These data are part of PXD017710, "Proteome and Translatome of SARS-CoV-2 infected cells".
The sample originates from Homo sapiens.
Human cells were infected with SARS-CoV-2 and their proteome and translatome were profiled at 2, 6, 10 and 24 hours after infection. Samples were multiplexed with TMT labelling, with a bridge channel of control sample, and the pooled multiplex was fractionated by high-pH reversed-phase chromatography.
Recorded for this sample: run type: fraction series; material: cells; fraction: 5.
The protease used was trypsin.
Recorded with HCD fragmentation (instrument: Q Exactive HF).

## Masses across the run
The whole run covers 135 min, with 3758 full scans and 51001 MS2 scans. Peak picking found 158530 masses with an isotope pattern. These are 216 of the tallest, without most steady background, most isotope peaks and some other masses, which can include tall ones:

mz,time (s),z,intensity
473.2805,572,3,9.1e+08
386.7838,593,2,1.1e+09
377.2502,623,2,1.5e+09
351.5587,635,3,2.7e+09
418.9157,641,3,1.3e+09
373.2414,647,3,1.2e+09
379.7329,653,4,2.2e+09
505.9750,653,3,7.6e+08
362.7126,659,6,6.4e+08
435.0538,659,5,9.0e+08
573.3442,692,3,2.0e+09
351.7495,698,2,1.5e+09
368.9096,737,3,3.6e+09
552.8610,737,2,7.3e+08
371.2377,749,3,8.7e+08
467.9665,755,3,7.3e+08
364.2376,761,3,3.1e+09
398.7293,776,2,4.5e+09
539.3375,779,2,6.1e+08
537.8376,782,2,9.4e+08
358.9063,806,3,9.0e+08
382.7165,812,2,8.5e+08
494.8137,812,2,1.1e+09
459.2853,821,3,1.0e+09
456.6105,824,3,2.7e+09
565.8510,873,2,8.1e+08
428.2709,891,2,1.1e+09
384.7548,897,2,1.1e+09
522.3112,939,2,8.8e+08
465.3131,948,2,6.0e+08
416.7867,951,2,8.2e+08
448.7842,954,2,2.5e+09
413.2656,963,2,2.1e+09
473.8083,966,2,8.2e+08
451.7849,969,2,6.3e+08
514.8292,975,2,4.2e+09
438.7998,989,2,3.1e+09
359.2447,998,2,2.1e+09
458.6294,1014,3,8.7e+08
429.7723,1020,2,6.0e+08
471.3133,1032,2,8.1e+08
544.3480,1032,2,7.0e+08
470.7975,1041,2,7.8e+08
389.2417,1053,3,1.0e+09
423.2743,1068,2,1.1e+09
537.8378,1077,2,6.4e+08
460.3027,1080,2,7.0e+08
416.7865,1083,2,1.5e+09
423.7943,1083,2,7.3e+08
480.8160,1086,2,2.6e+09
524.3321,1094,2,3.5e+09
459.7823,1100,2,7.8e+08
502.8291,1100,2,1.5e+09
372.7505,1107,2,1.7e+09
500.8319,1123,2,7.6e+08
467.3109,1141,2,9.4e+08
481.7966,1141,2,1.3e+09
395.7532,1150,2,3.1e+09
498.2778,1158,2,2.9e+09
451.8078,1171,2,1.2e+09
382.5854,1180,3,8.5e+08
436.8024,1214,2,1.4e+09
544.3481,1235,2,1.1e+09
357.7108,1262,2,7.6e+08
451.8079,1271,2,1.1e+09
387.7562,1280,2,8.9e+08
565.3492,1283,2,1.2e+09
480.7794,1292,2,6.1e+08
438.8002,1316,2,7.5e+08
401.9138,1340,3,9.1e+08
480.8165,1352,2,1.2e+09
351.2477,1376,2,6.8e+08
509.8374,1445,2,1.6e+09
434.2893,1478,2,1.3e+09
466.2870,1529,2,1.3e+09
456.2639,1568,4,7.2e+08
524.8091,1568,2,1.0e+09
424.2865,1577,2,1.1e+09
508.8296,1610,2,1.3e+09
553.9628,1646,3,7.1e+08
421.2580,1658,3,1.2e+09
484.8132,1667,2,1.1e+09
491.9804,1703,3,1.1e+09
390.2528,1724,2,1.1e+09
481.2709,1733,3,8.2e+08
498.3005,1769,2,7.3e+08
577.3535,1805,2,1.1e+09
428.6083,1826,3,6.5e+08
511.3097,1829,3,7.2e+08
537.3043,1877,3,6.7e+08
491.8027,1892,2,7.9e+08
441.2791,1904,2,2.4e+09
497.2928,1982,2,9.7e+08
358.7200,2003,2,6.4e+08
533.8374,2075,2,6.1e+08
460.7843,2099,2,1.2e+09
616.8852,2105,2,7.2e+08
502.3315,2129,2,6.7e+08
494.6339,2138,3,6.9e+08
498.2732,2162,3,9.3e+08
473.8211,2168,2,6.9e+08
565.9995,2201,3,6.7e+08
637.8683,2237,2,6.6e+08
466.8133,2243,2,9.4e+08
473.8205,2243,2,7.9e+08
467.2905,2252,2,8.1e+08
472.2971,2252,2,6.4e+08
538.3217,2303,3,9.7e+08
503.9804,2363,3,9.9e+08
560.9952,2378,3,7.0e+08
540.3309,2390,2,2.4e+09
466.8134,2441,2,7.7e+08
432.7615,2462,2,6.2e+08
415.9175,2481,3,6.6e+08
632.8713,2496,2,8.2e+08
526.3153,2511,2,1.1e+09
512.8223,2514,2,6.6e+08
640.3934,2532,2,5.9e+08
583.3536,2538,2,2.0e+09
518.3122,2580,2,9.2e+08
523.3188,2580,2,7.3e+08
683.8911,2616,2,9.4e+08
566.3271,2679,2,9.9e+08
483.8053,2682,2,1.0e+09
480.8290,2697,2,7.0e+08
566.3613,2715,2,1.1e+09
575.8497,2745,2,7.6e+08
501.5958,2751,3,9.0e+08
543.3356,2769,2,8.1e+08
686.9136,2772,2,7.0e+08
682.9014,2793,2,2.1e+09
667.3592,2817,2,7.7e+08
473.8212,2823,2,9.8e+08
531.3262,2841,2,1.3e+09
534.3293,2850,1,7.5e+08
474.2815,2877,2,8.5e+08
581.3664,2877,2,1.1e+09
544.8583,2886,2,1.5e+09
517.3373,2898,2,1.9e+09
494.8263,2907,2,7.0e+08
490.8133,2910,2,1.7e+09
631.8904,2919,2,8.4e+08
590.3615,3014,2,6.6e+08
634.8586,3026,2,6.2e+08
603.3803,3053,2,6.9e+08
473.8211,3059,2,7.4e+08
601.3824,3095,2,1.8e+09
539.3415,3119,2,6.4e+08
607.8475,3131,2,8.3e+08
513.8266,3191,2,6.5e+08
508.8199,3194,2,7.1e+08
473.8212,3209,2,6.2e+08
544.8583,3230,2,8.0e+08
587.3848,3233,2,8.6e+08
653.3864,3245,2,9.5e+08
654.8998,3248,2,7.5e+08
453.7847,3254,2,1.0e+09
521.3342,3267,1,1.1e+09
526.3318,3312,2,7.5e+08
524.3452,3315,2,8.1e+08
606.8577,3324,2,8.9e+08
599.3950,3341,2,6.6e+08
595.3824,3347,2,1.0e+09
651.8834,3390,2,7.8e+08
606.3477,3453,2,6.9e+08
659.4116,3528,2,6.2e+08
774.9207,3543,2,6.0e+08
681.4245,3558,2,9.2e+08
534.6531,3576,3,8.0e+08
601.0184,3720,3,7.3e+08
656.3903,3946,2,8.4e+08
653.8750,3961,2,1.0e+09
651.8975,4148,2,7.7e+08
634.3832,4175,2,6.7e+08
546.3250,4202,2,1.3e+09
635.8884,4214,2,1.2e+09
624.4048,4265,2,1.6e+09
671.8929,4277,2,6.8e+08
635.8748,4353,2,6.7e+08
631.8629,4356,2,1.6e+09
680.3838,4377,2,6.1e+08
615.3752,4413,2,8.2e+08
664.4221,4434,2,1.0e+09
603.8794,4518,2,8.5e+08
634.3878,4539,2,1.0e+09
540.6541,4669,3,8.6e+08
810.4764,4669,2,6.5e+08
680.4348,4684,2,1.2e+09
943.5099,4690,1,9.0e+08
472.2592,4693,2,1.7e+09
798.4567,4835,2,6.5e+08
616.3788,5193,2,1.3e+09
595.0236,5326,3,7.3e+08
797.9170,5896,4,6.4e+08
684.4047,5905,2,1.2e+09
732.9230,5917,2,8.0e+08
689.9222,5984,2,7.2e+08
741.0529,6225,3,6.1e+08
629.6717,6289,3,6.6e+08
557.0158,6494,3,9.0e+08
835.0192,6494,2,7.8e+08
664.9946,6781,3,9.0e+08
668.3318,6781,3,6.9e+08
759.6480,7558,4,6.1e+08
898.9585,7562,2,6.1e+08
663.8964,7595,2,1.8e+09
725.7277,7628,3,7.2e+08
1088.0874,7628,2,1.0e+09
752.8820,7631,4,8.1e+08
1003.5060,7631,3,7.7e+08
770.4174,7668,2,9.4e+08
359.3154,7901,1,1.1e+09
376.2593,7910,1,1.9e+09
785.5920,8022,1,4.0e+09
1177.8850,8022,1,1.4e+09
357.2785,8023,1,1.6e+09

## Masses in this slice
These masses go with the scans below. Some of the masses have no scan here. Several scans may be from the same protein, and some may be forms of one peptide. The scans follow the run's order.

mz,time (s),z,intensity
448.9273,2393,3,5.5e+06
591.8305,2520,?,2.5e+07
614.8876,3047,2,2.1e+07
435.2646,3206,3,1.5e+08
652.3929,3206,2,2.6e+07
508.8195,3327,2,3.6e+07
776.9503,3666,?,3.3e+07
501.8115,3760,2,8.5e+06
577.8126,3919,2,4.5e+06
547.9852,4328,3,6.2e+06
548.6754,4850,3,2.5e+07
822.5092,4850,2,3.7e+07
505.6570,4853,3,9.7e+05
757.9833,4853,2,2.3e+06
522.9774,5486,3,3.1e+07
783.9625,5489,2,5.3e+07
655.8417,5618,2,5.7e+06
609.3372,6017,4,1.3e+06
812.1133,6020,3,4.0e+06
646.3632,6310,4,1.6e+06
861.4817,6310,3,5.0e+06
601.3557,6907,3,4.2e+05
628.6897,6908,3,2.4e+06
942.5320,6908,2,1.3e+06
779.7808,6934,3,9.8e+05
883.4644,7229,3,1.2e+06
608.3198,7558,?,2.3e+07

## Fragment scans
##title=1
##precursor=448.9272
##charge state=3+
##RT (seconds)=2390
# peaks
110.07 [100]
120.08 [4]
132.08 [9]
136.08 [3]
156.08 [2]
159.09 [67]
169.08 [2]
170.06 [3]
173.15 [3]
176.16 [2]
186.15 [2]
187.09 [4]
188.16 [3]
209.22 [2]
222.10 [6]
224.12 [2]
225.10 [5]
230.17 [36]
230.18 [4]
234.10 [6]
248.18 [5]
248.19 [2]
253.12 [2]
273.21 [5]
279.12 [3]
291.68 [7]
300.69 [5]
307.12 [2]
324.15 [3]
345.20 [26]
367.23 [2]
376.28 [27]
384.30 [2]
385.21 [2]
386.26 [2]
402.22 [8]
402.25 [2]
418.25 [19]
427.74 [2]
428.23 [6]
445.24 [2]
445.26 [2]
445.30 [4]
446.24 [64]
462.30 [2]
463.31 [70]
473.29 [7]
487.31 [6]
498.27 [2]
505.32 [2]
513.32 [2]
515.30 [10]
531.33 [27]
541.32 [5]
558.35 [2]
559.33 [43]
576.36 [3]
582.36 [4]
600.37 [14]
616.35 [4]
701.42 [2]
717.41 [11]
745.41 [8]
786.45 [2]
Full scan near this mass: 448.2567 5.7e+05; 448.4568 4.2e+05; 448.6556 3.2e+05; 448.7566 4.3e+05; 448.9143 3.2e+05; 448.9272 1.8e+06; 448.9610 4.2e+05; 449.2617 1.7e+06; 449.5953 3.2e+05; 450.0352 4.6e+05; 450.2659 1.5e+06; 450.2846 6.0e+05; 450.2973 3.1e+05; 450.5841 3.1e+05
ID: (+229.16)-DTLWHSK(+229.16)
Estimated confidence: 99%
Fragment matches: imm H = 110.07 | imm W = 159.09 | internal HS = 225.10 | whole tag = 230.17 | y3-H2O++ = 291.68 | y3++ = 300.69 | internal WH = 324.15 | b1+ = 345.20 | y1+ = 376.28 | y4-NH3++ = 385.21 | a2+ = 418.25 | b2-H2O+ = 428.23 | y2-H2O+ = 445.30 | b2+ = 446.24 | y2+ = 463.31 | a3+ = 531.33 | b3-H2O+ = 541.32 | b3+ = 559.33 | y3-H2O+ = 582.36 | y3+ = 600.37 | a4+ = 717.41 | b4+ = 745.41 | y4+ = 786.45

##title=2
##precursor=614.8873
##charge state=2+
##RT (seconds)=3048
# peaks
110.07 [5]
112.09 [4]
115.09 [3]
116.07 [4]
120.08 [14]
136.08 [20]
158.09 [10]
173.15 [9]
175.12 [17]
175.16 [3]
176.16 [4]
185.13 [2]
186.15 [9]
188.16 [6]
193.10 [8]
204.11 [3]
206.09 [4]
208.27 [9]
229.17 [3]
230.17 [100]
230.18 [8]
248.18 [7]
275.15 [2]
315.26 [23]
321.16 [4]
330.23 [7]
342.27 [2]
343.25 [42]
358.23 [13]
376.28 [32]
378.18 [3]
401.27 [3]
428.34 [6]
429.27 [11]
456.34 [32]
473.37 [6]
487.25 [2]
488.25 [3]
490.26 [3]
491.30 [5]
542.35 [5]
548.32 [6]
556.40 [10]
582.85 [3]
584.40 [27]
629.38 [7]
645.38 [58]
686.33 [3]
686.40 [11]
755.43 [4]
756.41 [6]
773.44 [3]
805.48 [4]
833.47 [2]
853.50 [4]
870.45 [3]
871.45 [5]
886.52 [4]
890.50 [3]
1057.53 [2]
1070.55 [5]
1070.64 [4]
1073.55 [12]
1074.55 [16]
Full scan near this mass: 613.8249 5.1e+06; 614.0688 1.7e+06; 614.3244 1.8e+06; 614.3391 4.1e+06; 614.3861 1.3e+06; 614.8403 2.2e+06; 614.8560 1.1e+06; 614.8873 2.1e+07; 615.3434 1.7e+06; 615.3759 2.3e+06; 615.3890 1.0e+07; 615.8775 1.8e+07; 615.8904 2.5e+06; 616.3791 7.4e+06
ID: (+229.16)-LLQPGDK(+229.16)
Estimated confidence: 99%
Fragment matches: whole tag = 230.17 | a1+ = 315.26 | b1+ = 343.25 | y1+ = 376.28 | a2+ = 428.34 | b2+ = 456.34 | y2+ = 491.30 | y3+ = 548.32 | a3+ = 556.40 | b3+ = 584.40 | y4+ = 645.38 | y5-H2O+ = 755.43 | y5-NH3+ = 756.41 | y5+ = 773.44 | b6+ = 853.50 | y6+ = 886.52

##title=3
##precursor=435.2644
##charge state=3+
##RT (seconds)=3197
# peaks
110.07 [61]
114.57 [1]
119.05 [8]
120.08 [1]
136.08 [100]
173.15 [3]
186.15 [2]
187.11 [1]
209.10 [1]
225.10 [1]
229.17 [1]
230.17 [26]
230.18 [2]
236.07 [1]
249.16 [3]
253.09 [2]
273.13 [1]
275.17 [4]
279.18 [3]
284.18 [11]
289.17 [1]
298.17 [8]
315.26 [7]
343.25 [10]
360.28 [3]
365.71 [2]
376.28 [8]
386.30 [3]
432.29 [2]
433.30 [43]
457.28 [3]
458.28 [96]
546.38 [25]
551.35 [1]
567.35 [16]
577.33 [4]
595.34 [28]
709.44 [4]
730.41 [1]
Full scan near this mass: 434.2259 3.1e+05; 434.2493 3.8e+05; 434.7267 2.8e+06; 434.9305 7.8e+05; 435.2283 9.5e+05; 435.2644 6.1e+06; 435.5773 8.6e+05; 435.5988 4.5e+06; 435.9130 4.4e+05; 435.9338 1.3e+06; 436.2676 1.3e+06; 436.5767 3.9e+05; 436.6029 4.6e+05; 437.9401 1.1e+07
ID: (+229.16)-IDHYLGK(+229.16)
Estimated confidence: 99%
Fragment matches: imm H = 110.07 | imm Y = 136.08 | internal DH-CO = 225.10 | whole tag = 230.17 | internal DH = 253.09 | b3-H2O++ = 289.17 | b3++ = 298.17 | a1+ = 315.26 | b1+ = 343.25 | y1+ = 376.28 | y2+ = 433.30 | b2+ = 458.28 | y3+ = 546.38 | a3+ = 567.35 | b3-H2O+ = 577.33 | b3+ = 595.34 | y4+ = 709.44

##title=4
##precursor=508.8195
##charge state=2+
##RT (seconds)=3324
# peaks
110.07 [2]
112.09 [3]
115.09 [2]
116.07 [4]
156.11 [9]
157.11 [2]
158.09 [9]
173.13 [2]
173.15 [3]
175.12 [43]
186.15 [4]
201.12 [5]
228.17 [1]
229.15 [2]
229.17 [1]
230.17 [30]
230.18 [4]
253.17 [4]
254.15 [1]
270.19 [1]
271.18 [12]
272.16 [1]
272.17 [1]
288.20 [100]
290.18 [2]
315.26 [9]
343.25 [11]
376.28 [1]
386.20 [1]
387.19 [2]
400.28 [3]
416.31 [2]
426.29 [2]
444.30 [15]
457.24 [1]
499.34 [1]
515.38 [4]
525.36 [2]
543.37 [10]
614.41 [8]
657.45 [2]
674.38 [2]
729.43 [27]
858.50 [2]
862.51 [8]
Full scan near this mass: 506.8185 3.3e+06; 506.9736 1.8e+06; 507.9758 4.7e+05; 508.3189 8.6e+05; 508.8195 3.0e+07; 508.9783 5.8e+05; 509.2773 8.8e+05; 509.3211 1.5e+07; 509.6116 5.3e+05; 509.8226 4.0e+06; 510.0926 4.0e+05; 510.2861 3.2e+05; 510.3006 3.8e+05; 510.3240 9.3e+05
ID: (+229.16)-LTVADIR
Estimated confidence: 99%
Fragment matches: imm R-NH3 = 112.09 | y1-H2O+ = 157.11 | y1-NH3+ = 158.09 | internal TV-CO = 173.13 | y1+ = 175.12 | internal TV = 201.12 | whole tag = 230.17 | internal TVA-H2O = 254.15 | y2-H2O+ = 270.19 | y2-NH3+ = 271.18 | internal TVA = 272.16 | y2+ = 288.20 | a1+ = 315.26 | b1+ = 343.25 | y3-NH3+ = 386.20 | internal TVAD = 387.19 | a2+ = 416.31 | b2-H2O+ = 426.29 | b2+ = 444.30 | y4-NH3+ = 457.24 | a3+ = 515.38 | b3-H2O+ = 525.36 | b3+ = 543.37 | b4+ = 614.41 | y6+ = 674.38 | b5+ = 729.43

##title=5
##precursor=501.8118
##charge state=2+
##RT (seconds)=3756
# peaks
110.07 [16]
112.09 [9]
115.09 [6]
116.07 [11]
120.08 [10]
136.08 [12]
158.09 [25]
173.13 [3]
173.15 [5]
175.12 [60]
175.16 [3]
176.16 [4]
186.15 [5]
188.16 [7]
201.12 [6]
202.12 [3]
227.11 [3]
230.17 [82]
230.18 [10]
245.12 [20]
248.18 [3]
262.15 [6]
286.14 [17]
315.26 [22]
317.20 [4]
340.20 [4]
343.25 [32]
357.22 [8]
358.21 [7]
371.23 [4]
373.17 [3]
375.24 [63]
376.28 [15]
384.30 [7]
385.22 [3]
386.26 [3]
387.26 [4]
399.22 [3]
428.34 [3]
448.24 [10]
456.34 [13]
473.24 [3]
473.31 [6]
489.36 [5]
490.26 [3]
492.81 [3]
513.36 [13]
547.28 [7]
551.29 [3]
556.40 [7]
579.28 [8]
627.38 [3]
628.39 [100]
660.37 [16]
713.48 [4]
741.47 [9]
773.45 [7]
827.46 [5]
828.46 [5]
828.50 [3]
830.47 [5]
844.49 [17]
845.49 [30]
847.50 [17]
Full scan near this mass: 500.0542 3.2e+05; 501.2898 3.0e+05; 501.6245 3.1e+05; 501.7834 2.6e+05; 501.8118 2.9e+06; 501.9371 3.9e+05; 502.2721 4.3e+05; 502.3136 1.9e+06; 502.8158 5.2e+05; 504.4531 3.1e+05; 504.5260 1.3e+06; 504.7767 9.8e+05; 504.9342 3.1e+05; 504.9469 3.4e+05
ID: (+229.16)-LLGDLSR
Estimated confidence: 99%
Fragment matches: imm R-NH3 = 112.09 | y1-NH3+ = 158.09 | internal LS-CO = 173.13 | y1+ = 175.12 | internal LS = 201.12 | whole tag = 230.17 | y2-NH3+ = 245.12 | y2+ = 262.15 | internal LGD = 286.14 | a1+ = 315.26 | b1+ = 343.25 | y3-H2O+ = 357.22 | y3-NH3+ = 358.21 | internal GDLS = 373.17 | y3+ = 375.24 | internal LGDL = 399.22 | a2+ = 428.34 | b2+ = 456.34 | y4-NH3+ = 473.24 | y4+ = 490.26 | parent-H2O++ = 492.81 | b3+ = 513.36 | y5+ = 547.28 | b4+ = 628.39 | y6+ = 660.37 | a5+ = 713.48 | b5+ = 741.47 | b6+ = 828.50

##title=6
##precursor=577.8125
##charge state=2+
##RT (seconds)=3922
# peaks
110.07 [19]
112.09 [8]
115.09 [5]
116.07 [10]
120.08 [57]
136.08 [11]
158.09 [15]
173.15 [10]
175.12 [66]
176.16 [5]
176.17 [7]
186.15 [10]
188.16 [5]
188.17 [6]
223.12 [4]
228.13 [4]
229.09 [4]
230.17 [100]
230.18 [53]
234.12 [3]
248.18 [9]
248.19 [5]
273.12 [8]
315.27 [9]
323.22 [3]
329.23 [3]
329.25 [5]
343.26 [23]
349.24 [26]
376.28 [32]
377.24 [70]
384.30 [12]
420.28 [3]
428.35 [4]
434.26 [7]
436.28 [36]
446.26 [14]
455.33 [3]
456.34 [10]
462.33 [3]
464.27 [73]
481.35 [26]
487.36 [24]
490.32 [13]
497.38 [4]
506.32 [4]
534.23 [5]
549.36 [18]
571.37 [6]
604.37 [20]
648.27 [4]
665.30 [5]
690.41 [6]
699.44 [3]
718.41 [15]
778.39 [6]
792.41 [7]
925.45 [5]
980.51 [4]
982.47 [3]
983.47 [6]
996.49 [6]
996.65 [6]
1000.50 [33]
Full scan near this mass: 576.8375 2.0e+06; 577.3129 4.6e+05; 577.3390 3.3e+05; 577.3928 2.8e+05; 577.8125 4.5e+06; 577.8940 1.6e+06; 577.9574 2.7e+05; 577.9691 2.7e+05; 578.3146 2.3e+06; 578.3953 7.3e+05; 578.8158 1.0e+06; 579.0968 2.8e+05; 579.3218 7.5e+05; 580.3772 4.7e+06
ID: (+229.16)-FLNNFDR
Estimated confidence: 99%
Fragment matches: imm R-NH3 = 112.09 | imm F = 120.08 | y1-NH3+ = 158.09 | y1+ = 175.12 | whole tag = 230.17 | y2-NH3+ = 273.12 | a1+ = 349.24 | b1+ = 377.24 | a2+ = 462.33 | b2+ = 490.32 | y4-NH3+ = 534.23 | b3+ = 604.37 | y5-NH3+ = 648.27 | y5+ = 665.30 | a4+ = 690.41 | b4+ = 718.41 | y6+ = 778.39 | b6+ = 980.51

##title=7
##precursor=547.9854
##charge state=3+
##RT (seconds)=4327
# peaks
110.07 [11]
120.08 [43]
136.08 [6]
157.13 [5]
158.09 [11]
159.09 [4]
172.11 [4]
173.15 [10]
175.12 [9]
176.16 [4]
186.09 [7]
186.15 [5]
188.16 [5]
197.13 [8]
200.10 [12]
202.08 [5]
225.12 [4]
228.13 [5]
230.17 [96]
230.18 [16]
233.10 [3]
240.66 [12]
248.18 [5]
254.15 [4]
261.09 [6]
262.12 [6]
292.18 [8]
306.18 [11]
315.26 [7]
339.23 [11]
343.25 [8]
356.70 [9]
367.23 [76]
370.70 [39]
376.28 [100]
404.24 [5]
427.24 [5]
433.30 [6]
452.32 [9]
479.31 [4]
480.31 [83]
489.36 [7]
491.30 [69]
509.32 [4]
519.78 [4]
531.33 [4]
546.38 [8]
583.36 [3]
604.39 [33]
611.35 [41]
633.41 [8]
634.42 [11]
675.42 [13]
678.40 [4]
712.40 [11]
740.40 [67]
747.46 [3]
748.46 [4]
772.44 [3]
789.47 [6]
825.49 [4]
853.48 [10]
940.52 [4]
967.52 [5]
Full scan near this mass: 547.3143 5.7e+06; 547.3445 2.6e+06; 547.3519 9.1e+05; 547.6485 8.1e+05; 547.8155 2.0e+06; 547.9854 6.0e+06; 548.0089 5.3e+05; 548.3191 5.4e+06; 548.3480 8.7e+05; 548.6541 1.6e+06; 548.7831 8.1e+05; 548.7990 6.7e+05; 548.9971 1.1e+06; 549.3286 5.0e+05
ID: (+229.16)-HLMELNALDK(+229.16)
Estimated confidence: 99%
Fragment matches: imm H = 110.07 | internal NA-CO = 158.09 | internal NA = 186.09 | internal LN = 228.13 | whole tag = 230.17 | internal ME-CO = 233.10 | b2++ = 240.66 | internal ME = 261.09 | b3++ = 306.18 | a1+ = 339.23 | b1+ = 367.23 | b4++ = 370.70 | y1+ = 376.28 | b5++ = 427.24 | a2+ = 452.32 | b2+ = 480.31 | y2+ = 491.30 | b7++ = 519.78 | a3+ = 583.36 | y3+ = 604.39 | b3+ = 611.35 | y4+ = 675.42 | a4+ = 712.40 | b4+ = 740.40 | y5-NH3+ = 772.44 | y5+ = 789.47 | a5+ = 825.49 | b5+ = 853.48 | b6+ = 967.52

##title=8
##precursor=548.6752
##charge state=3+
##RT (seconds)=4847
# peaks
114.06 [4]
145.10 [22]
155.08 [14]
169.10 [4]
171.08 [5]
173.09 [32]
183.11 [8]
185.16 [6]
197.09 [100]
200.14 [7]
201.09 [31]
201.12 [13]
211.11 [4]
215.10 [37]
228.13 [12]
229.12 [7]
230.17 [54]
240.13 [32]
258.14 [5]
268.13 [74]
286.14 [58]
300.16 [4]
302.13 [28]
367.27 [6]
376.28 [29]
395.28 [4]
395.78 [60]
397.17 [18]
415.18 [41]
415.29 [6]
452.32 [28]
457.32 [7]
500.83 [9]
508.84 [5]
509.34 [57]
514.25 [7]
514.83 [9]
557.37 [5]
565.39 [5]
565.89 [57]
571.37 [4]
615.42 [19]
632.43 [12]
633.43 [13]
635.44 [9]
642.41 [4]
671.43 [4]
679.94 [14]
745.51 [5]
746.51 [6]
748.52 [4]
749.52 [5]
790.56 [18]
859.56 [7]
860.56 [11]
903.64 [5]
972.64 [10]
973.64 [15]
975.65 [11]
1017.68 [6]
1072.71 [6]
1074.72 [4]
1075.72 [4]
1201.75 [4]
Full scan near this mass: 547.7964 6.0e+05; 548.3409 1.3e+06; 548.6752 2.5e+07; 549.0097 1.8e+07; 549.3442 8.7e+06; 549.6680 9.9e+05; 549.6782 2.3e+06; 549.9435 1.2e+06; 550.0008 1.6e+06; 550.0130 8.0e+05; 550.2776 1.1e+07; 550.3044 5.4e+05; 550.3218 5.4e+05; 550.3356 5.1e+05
ID: (+42.01)-ATAEVLNIGK(+229.16)K(+229.16)
Estimated confidence: 99%
Fragment matches: b1+ = 114.06 | internal TA-CO = 145.10 | internal TA-H2O = 155.08 | internal TA = 173.09 | b2-H2O+ = 197.09 | internal LN-CO = 200.14 | internal AE = 201.09 | internal EV-CO = 201.12 | internal EV-H2O = 211.11 | b2+ = 215.10 | internal LN = 228.13 | internal EV = 229.12 | whole tag = 230.17 | a3+ = 258.14 | b3-H2O+ = 268.13 | b3+ = 286.14 | internal AEV = 300.16 | internal TAE = 302.13 | y2++ = 367.27 | y1+ = 376.28 | y3++ = 395.78 | b4-H2O+ = 397.17 | b4+ = 415.18 | internal GK(+229.16) = 415.29 | y4++ = 452.32 | y5-NH3++ = 500.83 | y5++ = 509.34 | b5+ = 514.25 | y6-NH3++ = 557.37 | y6++ = 565.89 | y7++ = 615.42 | internal NIGK(+229.16) = 642.41 | y8-NH3++ = 671.43 | y8++ = 679.94 | y3+ = 790.56 | y4+ = 903.64 | y5+ = 1017.68

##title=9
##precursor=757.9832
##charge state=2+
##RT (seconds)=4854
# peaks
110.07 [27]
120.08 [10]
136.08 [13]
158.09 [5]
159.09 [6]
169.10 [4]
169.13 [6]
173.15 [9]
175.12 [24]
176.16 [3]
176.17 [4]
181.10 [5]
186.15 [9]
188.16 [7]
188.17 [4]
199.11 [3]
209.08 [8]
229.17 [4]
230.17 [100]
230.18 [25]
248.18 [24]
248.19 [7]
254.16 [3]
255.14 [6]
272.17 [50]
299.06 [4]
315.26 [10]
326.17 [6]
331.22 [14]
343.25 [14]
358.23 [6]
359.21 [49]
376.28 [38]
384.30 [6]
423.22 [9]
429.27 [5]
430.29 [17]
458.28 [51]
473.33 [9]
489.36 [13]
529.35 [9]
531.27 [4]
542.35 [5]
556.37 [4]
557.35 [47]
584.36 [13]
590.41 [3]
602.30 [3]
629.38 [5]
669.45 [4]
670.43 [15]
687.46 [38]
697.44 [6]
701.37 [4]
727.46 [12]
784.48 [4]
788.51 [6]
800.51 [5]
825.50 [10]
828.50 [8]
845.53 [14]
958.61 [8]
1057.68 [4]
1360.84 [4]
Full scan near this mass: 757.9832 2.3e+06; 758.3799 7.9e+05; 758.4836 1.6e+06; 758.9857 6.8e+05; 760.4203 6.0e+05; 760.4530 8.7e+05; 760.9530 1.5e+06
ID: (+229.16)-EVVIGTPTLK(+229.16)
Estimated confidence: 99%
Fragment matches: internal TP-H2O = 181.10 | internal TP = 199.11 | whole tag = 230.17 | a1+ = 331.22 | b1+ = 359.21 | y1+ = 376.28 | a2+ = 430.29 | b2+ = 458.28 | y2+ = 489.36 | b3+ = 557.35 | y3+ = 590.41 | y4-H2O+ = 669.45 | b4+ = 670.43 | y4+ = 687.46 | b5+ = 727.46 | y5+ = 788.51 | a6+ = 800.51 | b6+ = 828.50 | y6+ = 845.53 | y7+ = 958.61 | y8+ = 1057.68

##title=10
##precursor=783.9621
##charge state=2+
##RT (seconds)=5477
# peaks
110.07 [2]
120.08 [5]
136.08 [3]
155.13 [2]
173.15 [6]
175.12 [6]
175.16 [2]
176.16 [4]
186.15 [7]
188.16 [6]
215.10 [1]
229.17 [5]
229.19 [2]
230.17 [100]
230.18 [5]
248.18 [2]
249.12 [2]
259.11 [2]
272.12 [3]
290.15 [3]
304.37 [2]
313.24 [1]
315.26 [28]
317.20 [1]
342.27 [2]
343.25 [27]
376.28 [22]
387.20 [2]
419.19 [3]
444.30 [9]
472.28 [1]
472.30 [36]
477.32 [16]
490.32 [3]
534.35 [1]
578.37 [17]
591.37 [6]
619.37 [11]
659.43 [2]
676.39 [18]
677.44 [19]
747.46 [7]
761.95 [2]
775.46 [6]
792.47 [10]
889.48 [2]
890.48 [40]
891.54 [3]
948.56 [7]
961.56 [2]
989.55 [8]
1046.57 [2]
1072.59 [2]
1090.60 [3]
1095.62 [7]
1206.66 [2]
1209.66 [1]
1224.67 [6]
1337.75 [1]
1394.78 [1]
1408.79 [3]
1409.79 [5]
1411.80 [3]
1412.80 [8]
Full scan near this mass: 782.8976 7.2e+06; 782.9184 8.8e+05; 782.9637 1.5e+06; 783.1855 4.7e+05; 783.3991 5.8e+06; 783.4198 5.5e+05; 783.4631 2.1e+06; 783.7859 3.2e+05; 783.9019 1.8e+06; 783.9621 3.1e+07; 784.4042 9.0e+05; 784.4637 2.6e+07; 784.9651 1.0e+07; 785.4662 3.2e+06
ID: (+229.16)-IEFGVDVTTK(+229.16)
Estimated confidence: 99%
Fragment matches: imm F = 120.08 | internal VD = 215.10 | whole tag = 230.17 | internal GVD = 272.12 | a1+ = 315.26 | b1+ = 343.25 | y1+ = 376.28 | internal FGVD = 419.19 | a2+ = 444.30 | b2+ = 472.30 | y2+ = 477.32 | y3+ = 578.37 | a3+ = 591.37 | b3+ = 619.37 | y4-H2O+ = 659.43 | b4+ = 676.39 | y4+ = 677.44 | a5+ = 747.46 | b5+ = 775.46 | y5+ = 792.47 | b6+ = 890.48 | y6+ = 891.54 | y7+ = 948.56 | a7+ = 961.56 | b7+ = 989.55 | b8-H2O+ = 1072.59 | b8+ = 1090.60 | y8+ = 1095.62 | y9-H2O+ = 1206.66 | y9+ = 1224.67

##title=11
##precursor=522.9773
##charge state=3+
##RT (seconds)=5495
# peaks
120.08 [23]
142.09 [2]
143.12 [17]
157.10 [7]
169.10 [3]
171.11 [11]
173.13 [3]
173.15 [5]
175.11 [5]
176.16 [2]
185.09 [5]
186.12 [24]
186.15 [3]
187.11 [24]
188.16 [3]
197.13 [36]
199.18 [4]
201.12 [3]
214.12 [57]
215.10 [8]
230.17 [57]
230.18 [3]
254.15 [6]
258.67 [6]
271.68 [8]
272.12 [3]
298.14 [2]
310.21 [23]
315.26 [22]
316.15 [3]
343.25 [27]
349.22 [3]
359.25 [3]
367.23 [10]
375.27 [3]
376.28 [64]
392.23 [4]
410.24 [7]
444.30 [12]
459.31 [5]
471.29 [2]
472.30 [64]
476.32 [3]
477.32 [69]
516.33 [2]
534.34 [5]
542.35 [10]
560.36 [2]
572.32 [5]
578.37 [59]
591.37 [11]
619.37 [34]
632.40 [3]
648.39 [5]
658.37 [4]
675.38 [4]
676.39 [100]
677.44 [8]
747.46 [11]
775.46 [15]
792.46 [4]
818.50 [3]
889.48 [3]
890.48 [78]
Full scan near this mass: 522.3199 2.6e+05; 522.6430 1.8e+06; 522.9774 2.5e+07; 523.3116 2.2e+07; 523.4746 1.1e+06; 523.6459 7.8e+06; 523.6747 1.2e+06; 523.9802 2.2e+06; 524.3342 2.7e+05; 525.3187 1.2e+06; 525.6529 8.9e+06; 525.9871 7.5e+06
The same neutral mass as scan 10, in a different charge state and at about the same time. The peaks in common include scan 10's b4+, b5+, b6+, y1+, y2+, y3+, y4+ and y5+.
ID: (+229.16)-IEFGVDVTTK(+229.16)
Estimated confidence: 99%
Fragment matches: imm F = 120.08 | internal GV = 157.10 | internal VT-CO = 173.13 | internal VD-CO = 187.11 | internal VT = 201.12 | internal VD = 215.10 | whole tag = 230.17 | internal GVD = 272.12 | internal DVT-H2O = 298.14 | a1+ = 315.26 | internal DVT = 316.15 | b1+ = 343.25 | y1-NH3+ = 359.25 | y1+ = 376.28 | a2+ = 444.30 | y2-H2O+ = 459.31 | b2+ = 472.30 | y2+ = 477.32 | y3-H2O+ = 560.36 | y3+ = 578.37 | a3+ = 591.37 | b3+ = 619.37 | a4+ = 648.39 | b4-H2O+ = 658.37 | b4+ = 676.39 | y4+ = 677.44 | a5+ = 747.46 | b5+ = 775.46 | y5+ = 792.46 | b6+ = 890.48

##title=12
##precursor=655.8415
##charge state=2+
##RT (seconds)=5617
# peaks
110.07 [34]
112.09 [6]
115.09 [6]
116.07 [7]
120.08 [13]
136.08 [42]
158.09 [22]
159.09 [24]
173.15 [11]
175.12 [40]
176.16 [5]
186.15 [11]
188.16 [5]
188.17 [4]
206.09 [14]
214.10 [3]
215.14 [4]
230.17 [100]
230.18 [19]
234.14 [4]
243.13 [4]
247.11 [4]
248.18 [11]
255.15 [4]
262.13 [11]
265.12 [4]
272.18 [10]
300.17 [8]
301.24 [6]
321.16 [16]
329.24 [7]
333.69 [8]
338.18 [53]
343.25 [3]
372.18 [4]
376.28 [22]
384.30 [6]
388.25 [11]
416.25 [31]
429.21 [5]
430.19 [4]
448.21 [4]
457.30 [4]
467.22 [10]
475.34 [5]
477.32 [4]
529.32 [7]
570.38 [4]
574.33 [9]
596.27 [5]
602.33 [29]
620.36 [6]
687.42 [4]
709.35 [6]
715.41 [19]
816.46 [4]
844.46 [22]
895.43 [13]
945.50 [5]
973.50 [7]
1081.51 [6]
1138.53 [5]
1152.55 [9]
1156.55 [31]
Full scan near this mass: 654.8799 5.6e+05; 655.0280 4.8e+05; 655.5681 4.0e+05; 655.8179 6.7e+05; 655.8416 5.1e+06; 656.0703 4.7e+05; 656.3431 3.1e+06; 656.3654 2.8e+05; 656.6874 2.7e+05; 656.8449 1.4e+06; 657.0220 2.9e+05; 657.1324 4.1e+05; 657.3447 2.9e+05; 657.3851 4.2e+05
ID: (+229.16)-WWLEEYR
Estimated confidence: 99%
Fragment matches: imm R-NH3 = 112.09 | imm Y = 136.08 | y1-NH3+ = 158.09 | imm W = 159.09 | y1+ = 175.12 | internal LE-CO = 215.14 | whole tag = 230.17 | internal LE = 243.13 | internal WL-CO = 272.18 | internal WL = 300.17 | y2-NH3+ = 321.16 | y2+ = 338.18 | internal LEE = 372.18 | a1+ = 388.25 | b1+ = 416.25 | internal WLE = 429.21 | y3+ = 467.22 | a2+ = 574.33 | y4+ = 596.27 | b2+ = 602.33 | a3+ = 687.42 | y5+ = 709.35 | b3+ = 715.41 | a4+ = 816.46 | b4+ = 844.46 | y6+ = 895.43 | a5+ = 945.50 | b5+ = 973.50

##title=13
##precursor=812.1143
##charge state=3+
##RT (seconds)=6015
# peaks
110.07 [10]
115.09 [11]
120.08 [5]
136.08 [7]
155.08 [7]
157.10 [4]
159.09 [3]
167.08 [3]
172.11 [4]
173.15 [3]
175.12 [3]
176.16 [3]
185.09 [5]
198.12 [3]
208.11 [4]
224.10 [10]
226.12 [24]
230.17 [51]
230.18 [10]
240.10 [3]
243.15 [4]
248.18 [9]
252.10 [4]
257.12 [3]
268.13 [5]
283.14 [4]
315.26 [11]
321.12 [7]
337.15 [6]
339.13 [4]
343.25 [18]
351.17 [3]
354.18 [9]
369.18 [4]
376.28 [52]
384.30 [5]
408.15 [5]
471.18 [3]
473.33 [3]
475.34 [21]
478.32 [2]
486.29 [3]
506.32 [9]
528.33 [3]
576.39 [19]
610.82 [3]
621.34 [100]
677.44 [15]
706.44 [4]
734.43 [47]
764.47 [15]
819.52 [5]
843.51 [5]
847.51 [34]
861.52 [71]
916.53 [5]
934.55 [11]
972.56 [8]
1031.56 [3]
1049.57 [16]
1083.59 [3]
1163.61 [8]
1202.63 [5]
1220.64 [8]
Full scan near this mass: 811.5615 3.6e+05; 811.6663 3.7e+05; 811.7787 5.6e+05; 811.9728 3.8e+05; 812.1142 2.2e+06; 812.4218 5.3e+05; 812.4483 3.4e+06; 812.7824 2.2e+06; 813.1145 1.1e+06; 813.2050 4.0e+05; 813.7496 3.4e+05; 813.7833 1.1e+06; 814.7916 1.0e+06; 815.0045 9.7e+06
ID: (+229.16)-IYDILSDNGPQQPSTTVK(+229.16)
Estimated confidence: 99%
Fragment matches: imm Y = 136.08 | internal GP = 155.08 | internal PS-CO = 157.10 | internal PS-H2O = 167.08 | internal PS = 185.09 | internal PQ-CO = 198.12 | internal PQ = 226.12 | whole tag = 230.17 | internal QQ = 257.12 | internal GPQ = 283.14 | a1+ = 315.26 | b1+ = 343.25 | internal PQQ = 354.18 | y1+ = 376.28 | y2+ = 475.34 | a2+ = 478.32 | y7-H2O++ = 486.29 | b2+ = 506.32 | y3+ = 576.39 | b3+ = 621.34 | y4+ = 677.44 | a4+ = 706.44 | b4+ = 734.43 | y5+ = 764.47 | a5+ = 819.52 | y6-H2O+ = 843.51 | b5+ = 847.51 | y6+ = 861.52 | b6-H2O+ = 916.53 | b6+ = 934.55 | y7-NH3+ = 972.56 | b7-H2O+ = 1031.56 | b7+ = 1049.57 | b8+ = 1163.61 | b9-H2O+ = 1202.63 | b9+ = 1220.64

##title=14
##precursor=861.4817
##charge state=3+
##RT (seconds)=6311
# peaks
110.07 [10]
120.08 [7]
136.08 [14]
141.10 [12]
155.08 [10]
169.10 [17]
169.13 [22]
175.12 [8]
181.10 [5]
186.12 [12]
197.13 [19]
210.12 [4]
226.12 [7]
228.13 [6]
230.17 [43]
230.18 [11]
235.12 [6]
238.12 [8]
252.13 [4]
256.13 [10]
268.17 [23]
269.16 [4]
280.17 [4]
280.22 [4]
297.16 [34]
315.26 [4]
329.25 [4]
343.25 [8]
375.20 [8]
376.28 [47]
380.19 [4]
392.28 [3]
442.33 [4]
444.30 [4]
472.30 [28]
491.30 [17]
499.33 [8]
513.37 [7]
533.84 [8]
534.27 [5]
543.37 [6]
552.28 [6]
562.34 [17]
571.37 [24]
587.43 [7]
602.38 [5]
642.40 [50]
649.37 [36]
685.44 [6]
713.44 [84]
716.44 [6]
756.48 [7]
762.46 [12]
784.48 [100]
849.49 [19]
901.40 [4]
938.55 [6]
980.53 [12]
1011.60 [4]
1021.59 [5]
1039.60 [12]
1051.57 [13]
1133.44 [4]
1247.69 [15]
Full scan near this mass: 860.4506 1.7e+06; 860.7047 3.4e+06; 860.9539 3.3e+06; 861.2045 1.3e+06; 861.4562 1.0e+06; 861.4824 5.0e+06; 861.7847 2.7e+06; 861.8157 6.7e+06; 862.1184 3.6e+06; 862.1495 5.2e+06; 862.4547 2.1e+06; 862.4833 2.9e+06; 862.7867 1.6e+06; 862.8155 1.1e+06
ID: (+229.16)-LEVAAAPGTPAQPVAMSLSADK(+229.16)
Estimated confidence: 99%
Fragment matches: internal AP-CO = 141.10 | internal PG = 155.08 | internal AP = 169.10 | internal PV-CO = 169.13 | internal PV = 197.13 | internal QP = 226.12 | whole tag = 230.17 | internal PGT-H2O = 238.12 | internal PGT = 256.13 | internal PVA = 268.17 | internal PAQ = 297.16 | a1+ = 315.26 | b1+ = 343.25 | y1+ = 376.28 | a2+ = 444.30 | b2+ = 472.30 | y2+ = 491.30 | a3+ = 543.37 | internal PGTPAQ = 552.28 | y3+ = 562.34 | b3+ = 571.37 | b4+ = 642.40 | y4+ = 649.37 | a5+ = 685.44 | b5+ = 713.44 | a6+ = 756.48 | y5+ = 762.46 | b6+ = 784.48 | y6+ = 849.49 | b8+ = 938.55 | y7+ = 980.53 | a9+ = 1011.60 | b9-H2O+ = 1021.59 | b9+ = 1039.60 | y8+ = 1051.57 | y10+ = 1247.69

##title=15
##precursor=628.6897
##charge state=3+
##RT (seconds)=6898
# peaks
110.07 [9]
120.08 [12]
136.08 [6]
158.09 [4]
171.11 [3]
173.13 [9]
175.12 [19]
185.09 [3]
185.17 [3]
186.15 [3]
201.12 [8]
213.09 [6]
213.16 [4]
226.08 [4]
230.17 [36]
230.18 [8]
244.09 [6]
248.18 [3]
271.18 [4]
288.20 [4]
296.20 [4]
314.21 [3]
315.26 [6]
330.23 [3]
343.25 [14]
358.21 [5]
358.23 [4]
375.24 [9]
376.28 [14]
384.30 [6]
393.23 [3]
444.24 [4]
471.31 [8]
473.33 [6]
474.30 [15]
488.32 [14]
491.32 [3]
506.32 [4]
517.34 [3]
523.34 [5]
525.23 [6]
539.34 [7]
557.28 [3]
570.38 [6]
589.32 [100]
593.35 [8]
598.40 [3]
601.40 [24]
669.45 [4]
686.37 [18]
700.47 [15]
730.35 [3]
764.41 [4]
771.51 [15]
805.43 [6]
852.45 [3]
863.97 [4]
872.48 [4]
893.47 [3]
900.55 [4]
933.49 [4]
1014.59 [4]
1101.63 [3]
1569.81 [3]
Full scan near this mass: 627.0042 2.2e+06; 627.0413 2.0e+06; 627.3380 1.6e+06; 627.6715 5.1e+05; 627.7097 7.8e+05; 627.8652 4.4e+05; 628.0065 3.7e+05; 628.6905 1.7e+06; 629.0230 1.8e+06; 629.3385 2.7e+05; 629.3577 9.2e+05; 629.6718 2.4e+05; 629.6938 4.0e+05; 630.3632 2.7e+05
ID: (+229.16)-LMDPPSNEAVLLSIR
Estimated confidence: 99%
Fragment matches: y1-NH3+ = 158.09 | internal AV = 171.11 | internal LS-CO = 173.13 | y1+ = 175.12 | internal PS = 185.09 | internal VL-CO = 185.17 | internal LS = 201.12 | internal DP = 213.09 | internal VL = 213.16 | internal NE-H2O = 226.08 | whole tag = 230.17 | internal NE = 244.09 | y2-NH3+ = 271.18 | y2+ = 288.20 | internal LLS-H2O = 296.20 | internal LLS = 314.21 | a1+ = 315.26 | b1+ = 343.25 | y3-NH3+ = 358.21 | y3+ = 375.24 | b2+ = 474.30 | y4+ = 488.32 | internal PPSNE = 525.23 | b3+ = 589.32 | y5+ = 601.40 | b4+ = 686.37 | y6+ = 700.47 | y7+ = 771.51 | b6-H2O+ = 852.45 | y8+ = 900.55 | y9+ = 1014.59 | y10+ = 1101.63

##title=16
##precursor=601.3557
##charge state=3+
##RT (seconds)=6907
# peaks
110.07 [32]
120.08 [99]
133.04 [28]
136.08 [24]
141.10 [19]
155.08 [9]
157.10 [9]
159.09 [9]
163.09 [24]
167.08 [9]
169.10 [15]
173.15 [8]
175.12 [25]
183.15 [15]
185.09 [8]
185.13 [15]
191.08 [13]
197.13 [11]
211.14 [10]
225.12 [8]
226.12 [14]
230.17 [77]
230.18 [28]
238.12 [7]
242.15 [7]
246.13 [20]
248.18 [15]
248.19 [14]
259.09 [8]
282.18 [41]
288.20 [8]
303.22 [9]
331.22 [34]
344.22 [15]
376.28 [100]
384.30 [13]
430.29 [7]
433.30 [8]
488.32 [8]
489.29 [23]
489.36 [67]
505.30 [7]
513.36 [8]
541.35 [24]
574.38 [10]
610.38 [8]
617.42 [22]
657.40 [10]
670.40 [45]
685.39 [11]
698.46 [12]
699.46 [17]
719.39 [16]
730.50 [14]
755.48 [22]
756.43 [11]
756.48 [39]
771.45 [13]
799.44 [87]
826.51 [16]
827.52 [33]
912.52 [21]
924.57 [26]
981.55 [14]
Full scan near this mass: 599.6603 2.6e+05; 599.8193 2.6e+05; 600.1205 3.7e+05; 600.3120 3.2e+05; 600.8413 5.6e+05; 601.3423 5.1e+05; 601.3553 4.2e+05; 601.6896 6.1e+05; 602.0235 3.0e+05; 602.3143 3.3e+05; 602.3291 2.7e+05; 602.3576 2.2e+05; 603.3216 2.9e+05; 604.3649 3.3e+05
ID: (+229.16)-TPLEELC(+57.02)LQIK(+229.16)
Estimated confidence: 99%
Fragment matches: imm C(cam) = 133.04 | whole tag = 230.17 | a1+ = 303.22 | b1+ = 331.22 | y1+ = 376.28 | y2+ = 489.36 | a3+ = 513.36 | b3+ = 541.35 | y3+ = 617.42 | b4+ = 670.40 | y4+ = 730.50 | a5+ = 771.45 | b5+ = 799.44 | b6+ = 912.52

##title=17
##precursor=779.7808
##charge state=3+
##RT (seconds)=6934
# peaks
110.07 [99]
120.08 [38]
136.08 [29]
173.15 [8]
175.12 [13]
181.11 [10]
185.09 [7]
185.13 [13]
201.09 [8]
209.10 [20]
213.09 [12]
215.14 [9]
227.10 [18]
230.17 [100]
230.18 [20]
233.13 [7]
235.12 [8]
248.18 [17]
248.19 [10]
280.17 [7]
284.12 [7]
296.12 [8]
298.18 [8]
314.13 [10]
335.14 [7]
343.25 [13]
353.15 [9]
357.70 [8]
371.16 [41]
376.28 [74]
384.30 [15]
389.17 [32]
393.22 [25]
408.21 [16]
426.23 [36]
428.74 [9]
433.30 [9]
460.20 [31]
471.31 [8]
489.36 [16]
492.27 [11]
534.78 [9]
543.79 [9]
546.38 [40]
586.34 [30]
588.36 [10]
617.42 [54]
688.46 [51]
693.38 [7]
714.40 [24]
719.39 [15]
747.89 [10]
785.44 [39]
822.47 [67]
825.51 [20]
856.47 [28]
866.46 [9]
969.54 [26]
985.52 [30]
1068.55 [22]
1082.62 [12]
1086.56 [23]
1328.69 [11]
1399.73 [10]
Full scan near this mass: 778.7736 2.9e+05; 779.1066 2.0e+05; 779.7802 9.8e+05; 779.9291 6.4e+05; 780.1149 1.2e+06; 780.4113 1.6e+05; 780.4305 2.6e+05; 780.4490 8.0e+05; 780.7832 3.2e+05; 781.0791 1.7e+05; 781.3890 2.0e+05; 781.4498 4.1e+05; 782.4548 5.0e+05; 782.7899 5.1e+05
ID: (+229.16)-LQDQAAETIEALHAAGLK(+229.16)
Estimated confidence: 99%
Fragment matches: imm H = 110.07 | internal HA-CO = 181.11 | internal AL = 185.13 | internal AE = 201.09 | internal HA = 209.10 | internal TI = 215.14 | whole tag = 230.17 | b1+ = 343.25 | y1+ = 376.28 | internal ALHA = 393.22 | b2+ = 471.31 | y2+ = 489.36 | y3+ = 546.38 | b3+ = 586.34 | y4+ = 617.42 | y5+ = 688.46 | b4+ = 714.40 | b5+ = 785.44 | y6+ = 825.51 | b6+ = 856.47 | b7+ = 985.52 | b8-H2O+ = 1068.55 | b8+ = 1086.56 | b10+ = 1328.69 | b11+ = 1399.73

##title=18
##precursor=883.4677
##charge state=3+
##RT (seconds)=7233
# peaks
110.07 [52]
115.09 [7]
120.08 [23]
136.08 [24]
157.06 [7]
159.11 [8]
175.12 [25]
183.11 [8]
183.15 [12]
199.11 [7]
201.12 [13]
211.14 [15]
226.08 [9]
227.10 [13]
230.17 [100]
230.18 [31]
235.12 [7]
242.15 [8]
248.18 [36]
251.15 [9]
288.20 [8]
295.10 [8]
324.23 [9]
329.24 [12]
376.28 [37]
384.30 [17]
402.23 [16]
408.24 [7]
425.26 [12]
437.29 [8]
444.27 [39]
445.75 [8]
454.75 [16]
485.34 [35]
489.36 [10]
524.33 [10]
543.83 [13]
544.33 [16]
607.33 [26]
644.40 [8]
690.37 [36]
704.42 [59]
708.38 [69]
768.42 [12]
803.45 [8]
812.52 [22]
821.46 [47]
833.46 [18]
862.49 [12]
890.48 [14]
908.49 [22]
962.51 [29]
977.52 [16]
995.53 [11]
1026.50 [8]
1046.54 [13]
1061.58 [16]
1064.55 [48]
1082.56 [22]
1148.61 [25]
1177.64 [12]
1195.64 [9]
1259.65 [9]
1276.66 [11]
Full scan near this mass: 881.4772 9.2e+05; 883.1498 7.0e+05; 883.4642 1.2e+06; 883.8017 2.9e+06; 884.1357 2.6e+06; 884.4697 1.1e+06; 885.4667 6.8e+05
ID: (+229.16)-VDYTLSSSLLQSVEEPM(+15.99)VHLR
Estimated confidence: 99%
Fragment matches: imm H = 110.07 | imm Y = 136.08 | y1+ = 175.12 | internal LS-H2O = 183.11 | internal EP-CO = 199.11 | internal LS = 201.12 | internal EP = 227.10 | whole tag = 230.17 | internal LQ = 242.15 | internal HL = 251.15 | y2+ = 288.20 | b1+ = 329.24 | y3-NH3+ = 408.24 | y3+ = 425.26 | b2+ = 444.27 | y4+ = 524.33 | b3+ = 607.33 | b4-H2O+ = 690.37 | y6-CH4SO+ = 704.42 | b4+ = 708.38 | y6+ = 768.42 | b5-H2O+ = 803.45 | b5+ = 821.46 | y7-CH4SO+ = 833.46 | b6-H2O+ = 890.48 | b6+ = 908.49 | y8-CH4SO+ = 962.51 | b7-H2O+ = 977.52 | b7+ = 995.53 | y8+ = 1026.50 | y9-CH4SO+ = 1061.58 | b8-H2O+ = 1064.55 | b8+ = 1082.56 | y10-CH4SO+ = 1148.61 | b9-H2O+ = 1177.64 | b9+ = 1195.64 | y11-CH4SO+ = 1276.66

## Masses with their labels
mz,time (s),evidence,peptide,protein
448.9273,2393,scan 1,(+229.16)-DTLWHSK(+229.16),ERBIN
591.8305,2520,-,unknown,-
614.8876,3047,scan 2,(+229.16)-LLQPGDK(+229.16),ERBIN (or a close relative)
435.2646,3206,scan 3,(+229.16)-IDHYLGK(+229.16),G6PD
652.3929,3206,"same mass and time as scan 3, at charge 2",(+229.16)-IDHYLGK(+229.16),G6PD
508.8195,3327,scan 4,(+229.16)-LTVADIR,G6PD (or a close relative)
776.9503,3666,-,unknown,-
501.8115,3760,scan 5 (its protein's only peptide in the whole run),(+229.16)-LLGDLSR,HAVCR1 (rests on one peptide)
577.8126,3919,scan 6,(+229.16)-FLNNFDR,GBE1
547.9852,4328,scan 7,(+229.16)-HLMELNALDK(+229.16),DHX36
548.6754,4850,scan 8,(+42.01)-ATAEVLNIGK(+229.16)K(+229.16),PAICS
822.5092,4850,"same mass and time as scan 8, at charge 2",(+42.01)-ATAEVLNIGK(+229.16)K(+229.16),PAICS
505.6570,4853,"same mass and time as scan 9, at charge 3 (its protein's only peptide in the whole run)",(+229.16)-EVVIGTPTLK(+229.16),AFG2B (rests on one peptide)
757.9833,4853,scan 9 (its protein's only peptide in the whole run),(+229.16)-EVVIGTPTLK(+229.16),AFG2B (rests on one peptide)
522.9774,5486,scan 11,(+229.16)-IEFGVDVTTK(+229.16),PAICS
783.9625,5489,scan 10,(+229.16)-IEFGVDVTTK(+229.16),PAICS
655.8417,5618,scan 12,(+229.16)-WWLEEYR,GBE1
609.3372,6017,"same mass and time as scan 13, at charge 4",(+229.16)-IYDILSDNGPQQPSTTVK(+229.16),ERBIN
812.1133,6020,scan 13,(+229.16)-IYDILSDNGPQQPSTTVK(+229.16),ERBIN
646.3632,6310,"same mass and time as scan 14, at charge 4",(+229.16)-LEVAAAPGTPAQPVAMSLSADK(+229.16),COMMD4
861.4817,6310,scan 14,(+229.16)-LEVAAAPGTPAQPVAMSLSADK(+229.16),COMMD4
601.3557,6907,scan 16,(+229.16)-TPLEELC(+57.02)LQIK(+229.16),DHX36
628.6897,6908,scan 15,(+229.16)-LMDPPSNEAVLLSIR,DHX36
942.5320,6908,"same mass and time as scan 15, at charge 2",(+229.16)-LMDPPSNEAVLLSIR,DHX36
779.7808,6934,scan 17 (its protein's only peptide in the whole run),(+229.16)-LQDQAAETIEALHAAGLK(+229.16),ATP11C (rests on one peptide)
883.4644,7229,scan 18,(+229.16)-VDYTLSSSLLQSVEEPM(+15.99)VHLR,COMMD4
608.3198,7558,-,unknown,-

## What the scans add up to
- Scans 1, 2 and 13: 3 peptides of Erbin (ERBIN, Q96RT1). These scans cover residues 883-900, 989-995 and 1368-1374 of its 1412 residues. 1 of the peptides could also come from a close relative.
- Scans 3 and 4: 2 peptides of Glucose-6-phosphate 1-dehydrogenase (G6PD, P11413). These scans cover residues 75-81 and 199-205 of its 515 residues. 1 of the peptides could also come from a close relative.
- Scans 6 and 12: 2 peptides of 1,4-alpha-glucan-branching enzyme (GBE1, Q04446). These scans cover residues 344-350 and 579-585 of its 702 residues.
- Scans 7, 15 and 16: 3 peptides of ATP-dependent DNA/RNA helicase DHX36 (DHX36, Q9H2U1). These scans cover residues 634-644 and 658-682 of its 1008 residues.
- Scans 8, 10 and 11: 2 peptides of Bifunctional phosphoribosylaminoimidazole carboxylase/phosphoribosylaminoimidazole succinocarboxamide synthetase (PAICS, P22234). These scans cover residues 2-12 and 192-201 of its 425 residues.
- Scans 14 and 18: 2 peptides of COMM domain-containing protein 4 (COMMD4, Q9H0A8). These scans cover residues 138-180 of its 199 residues.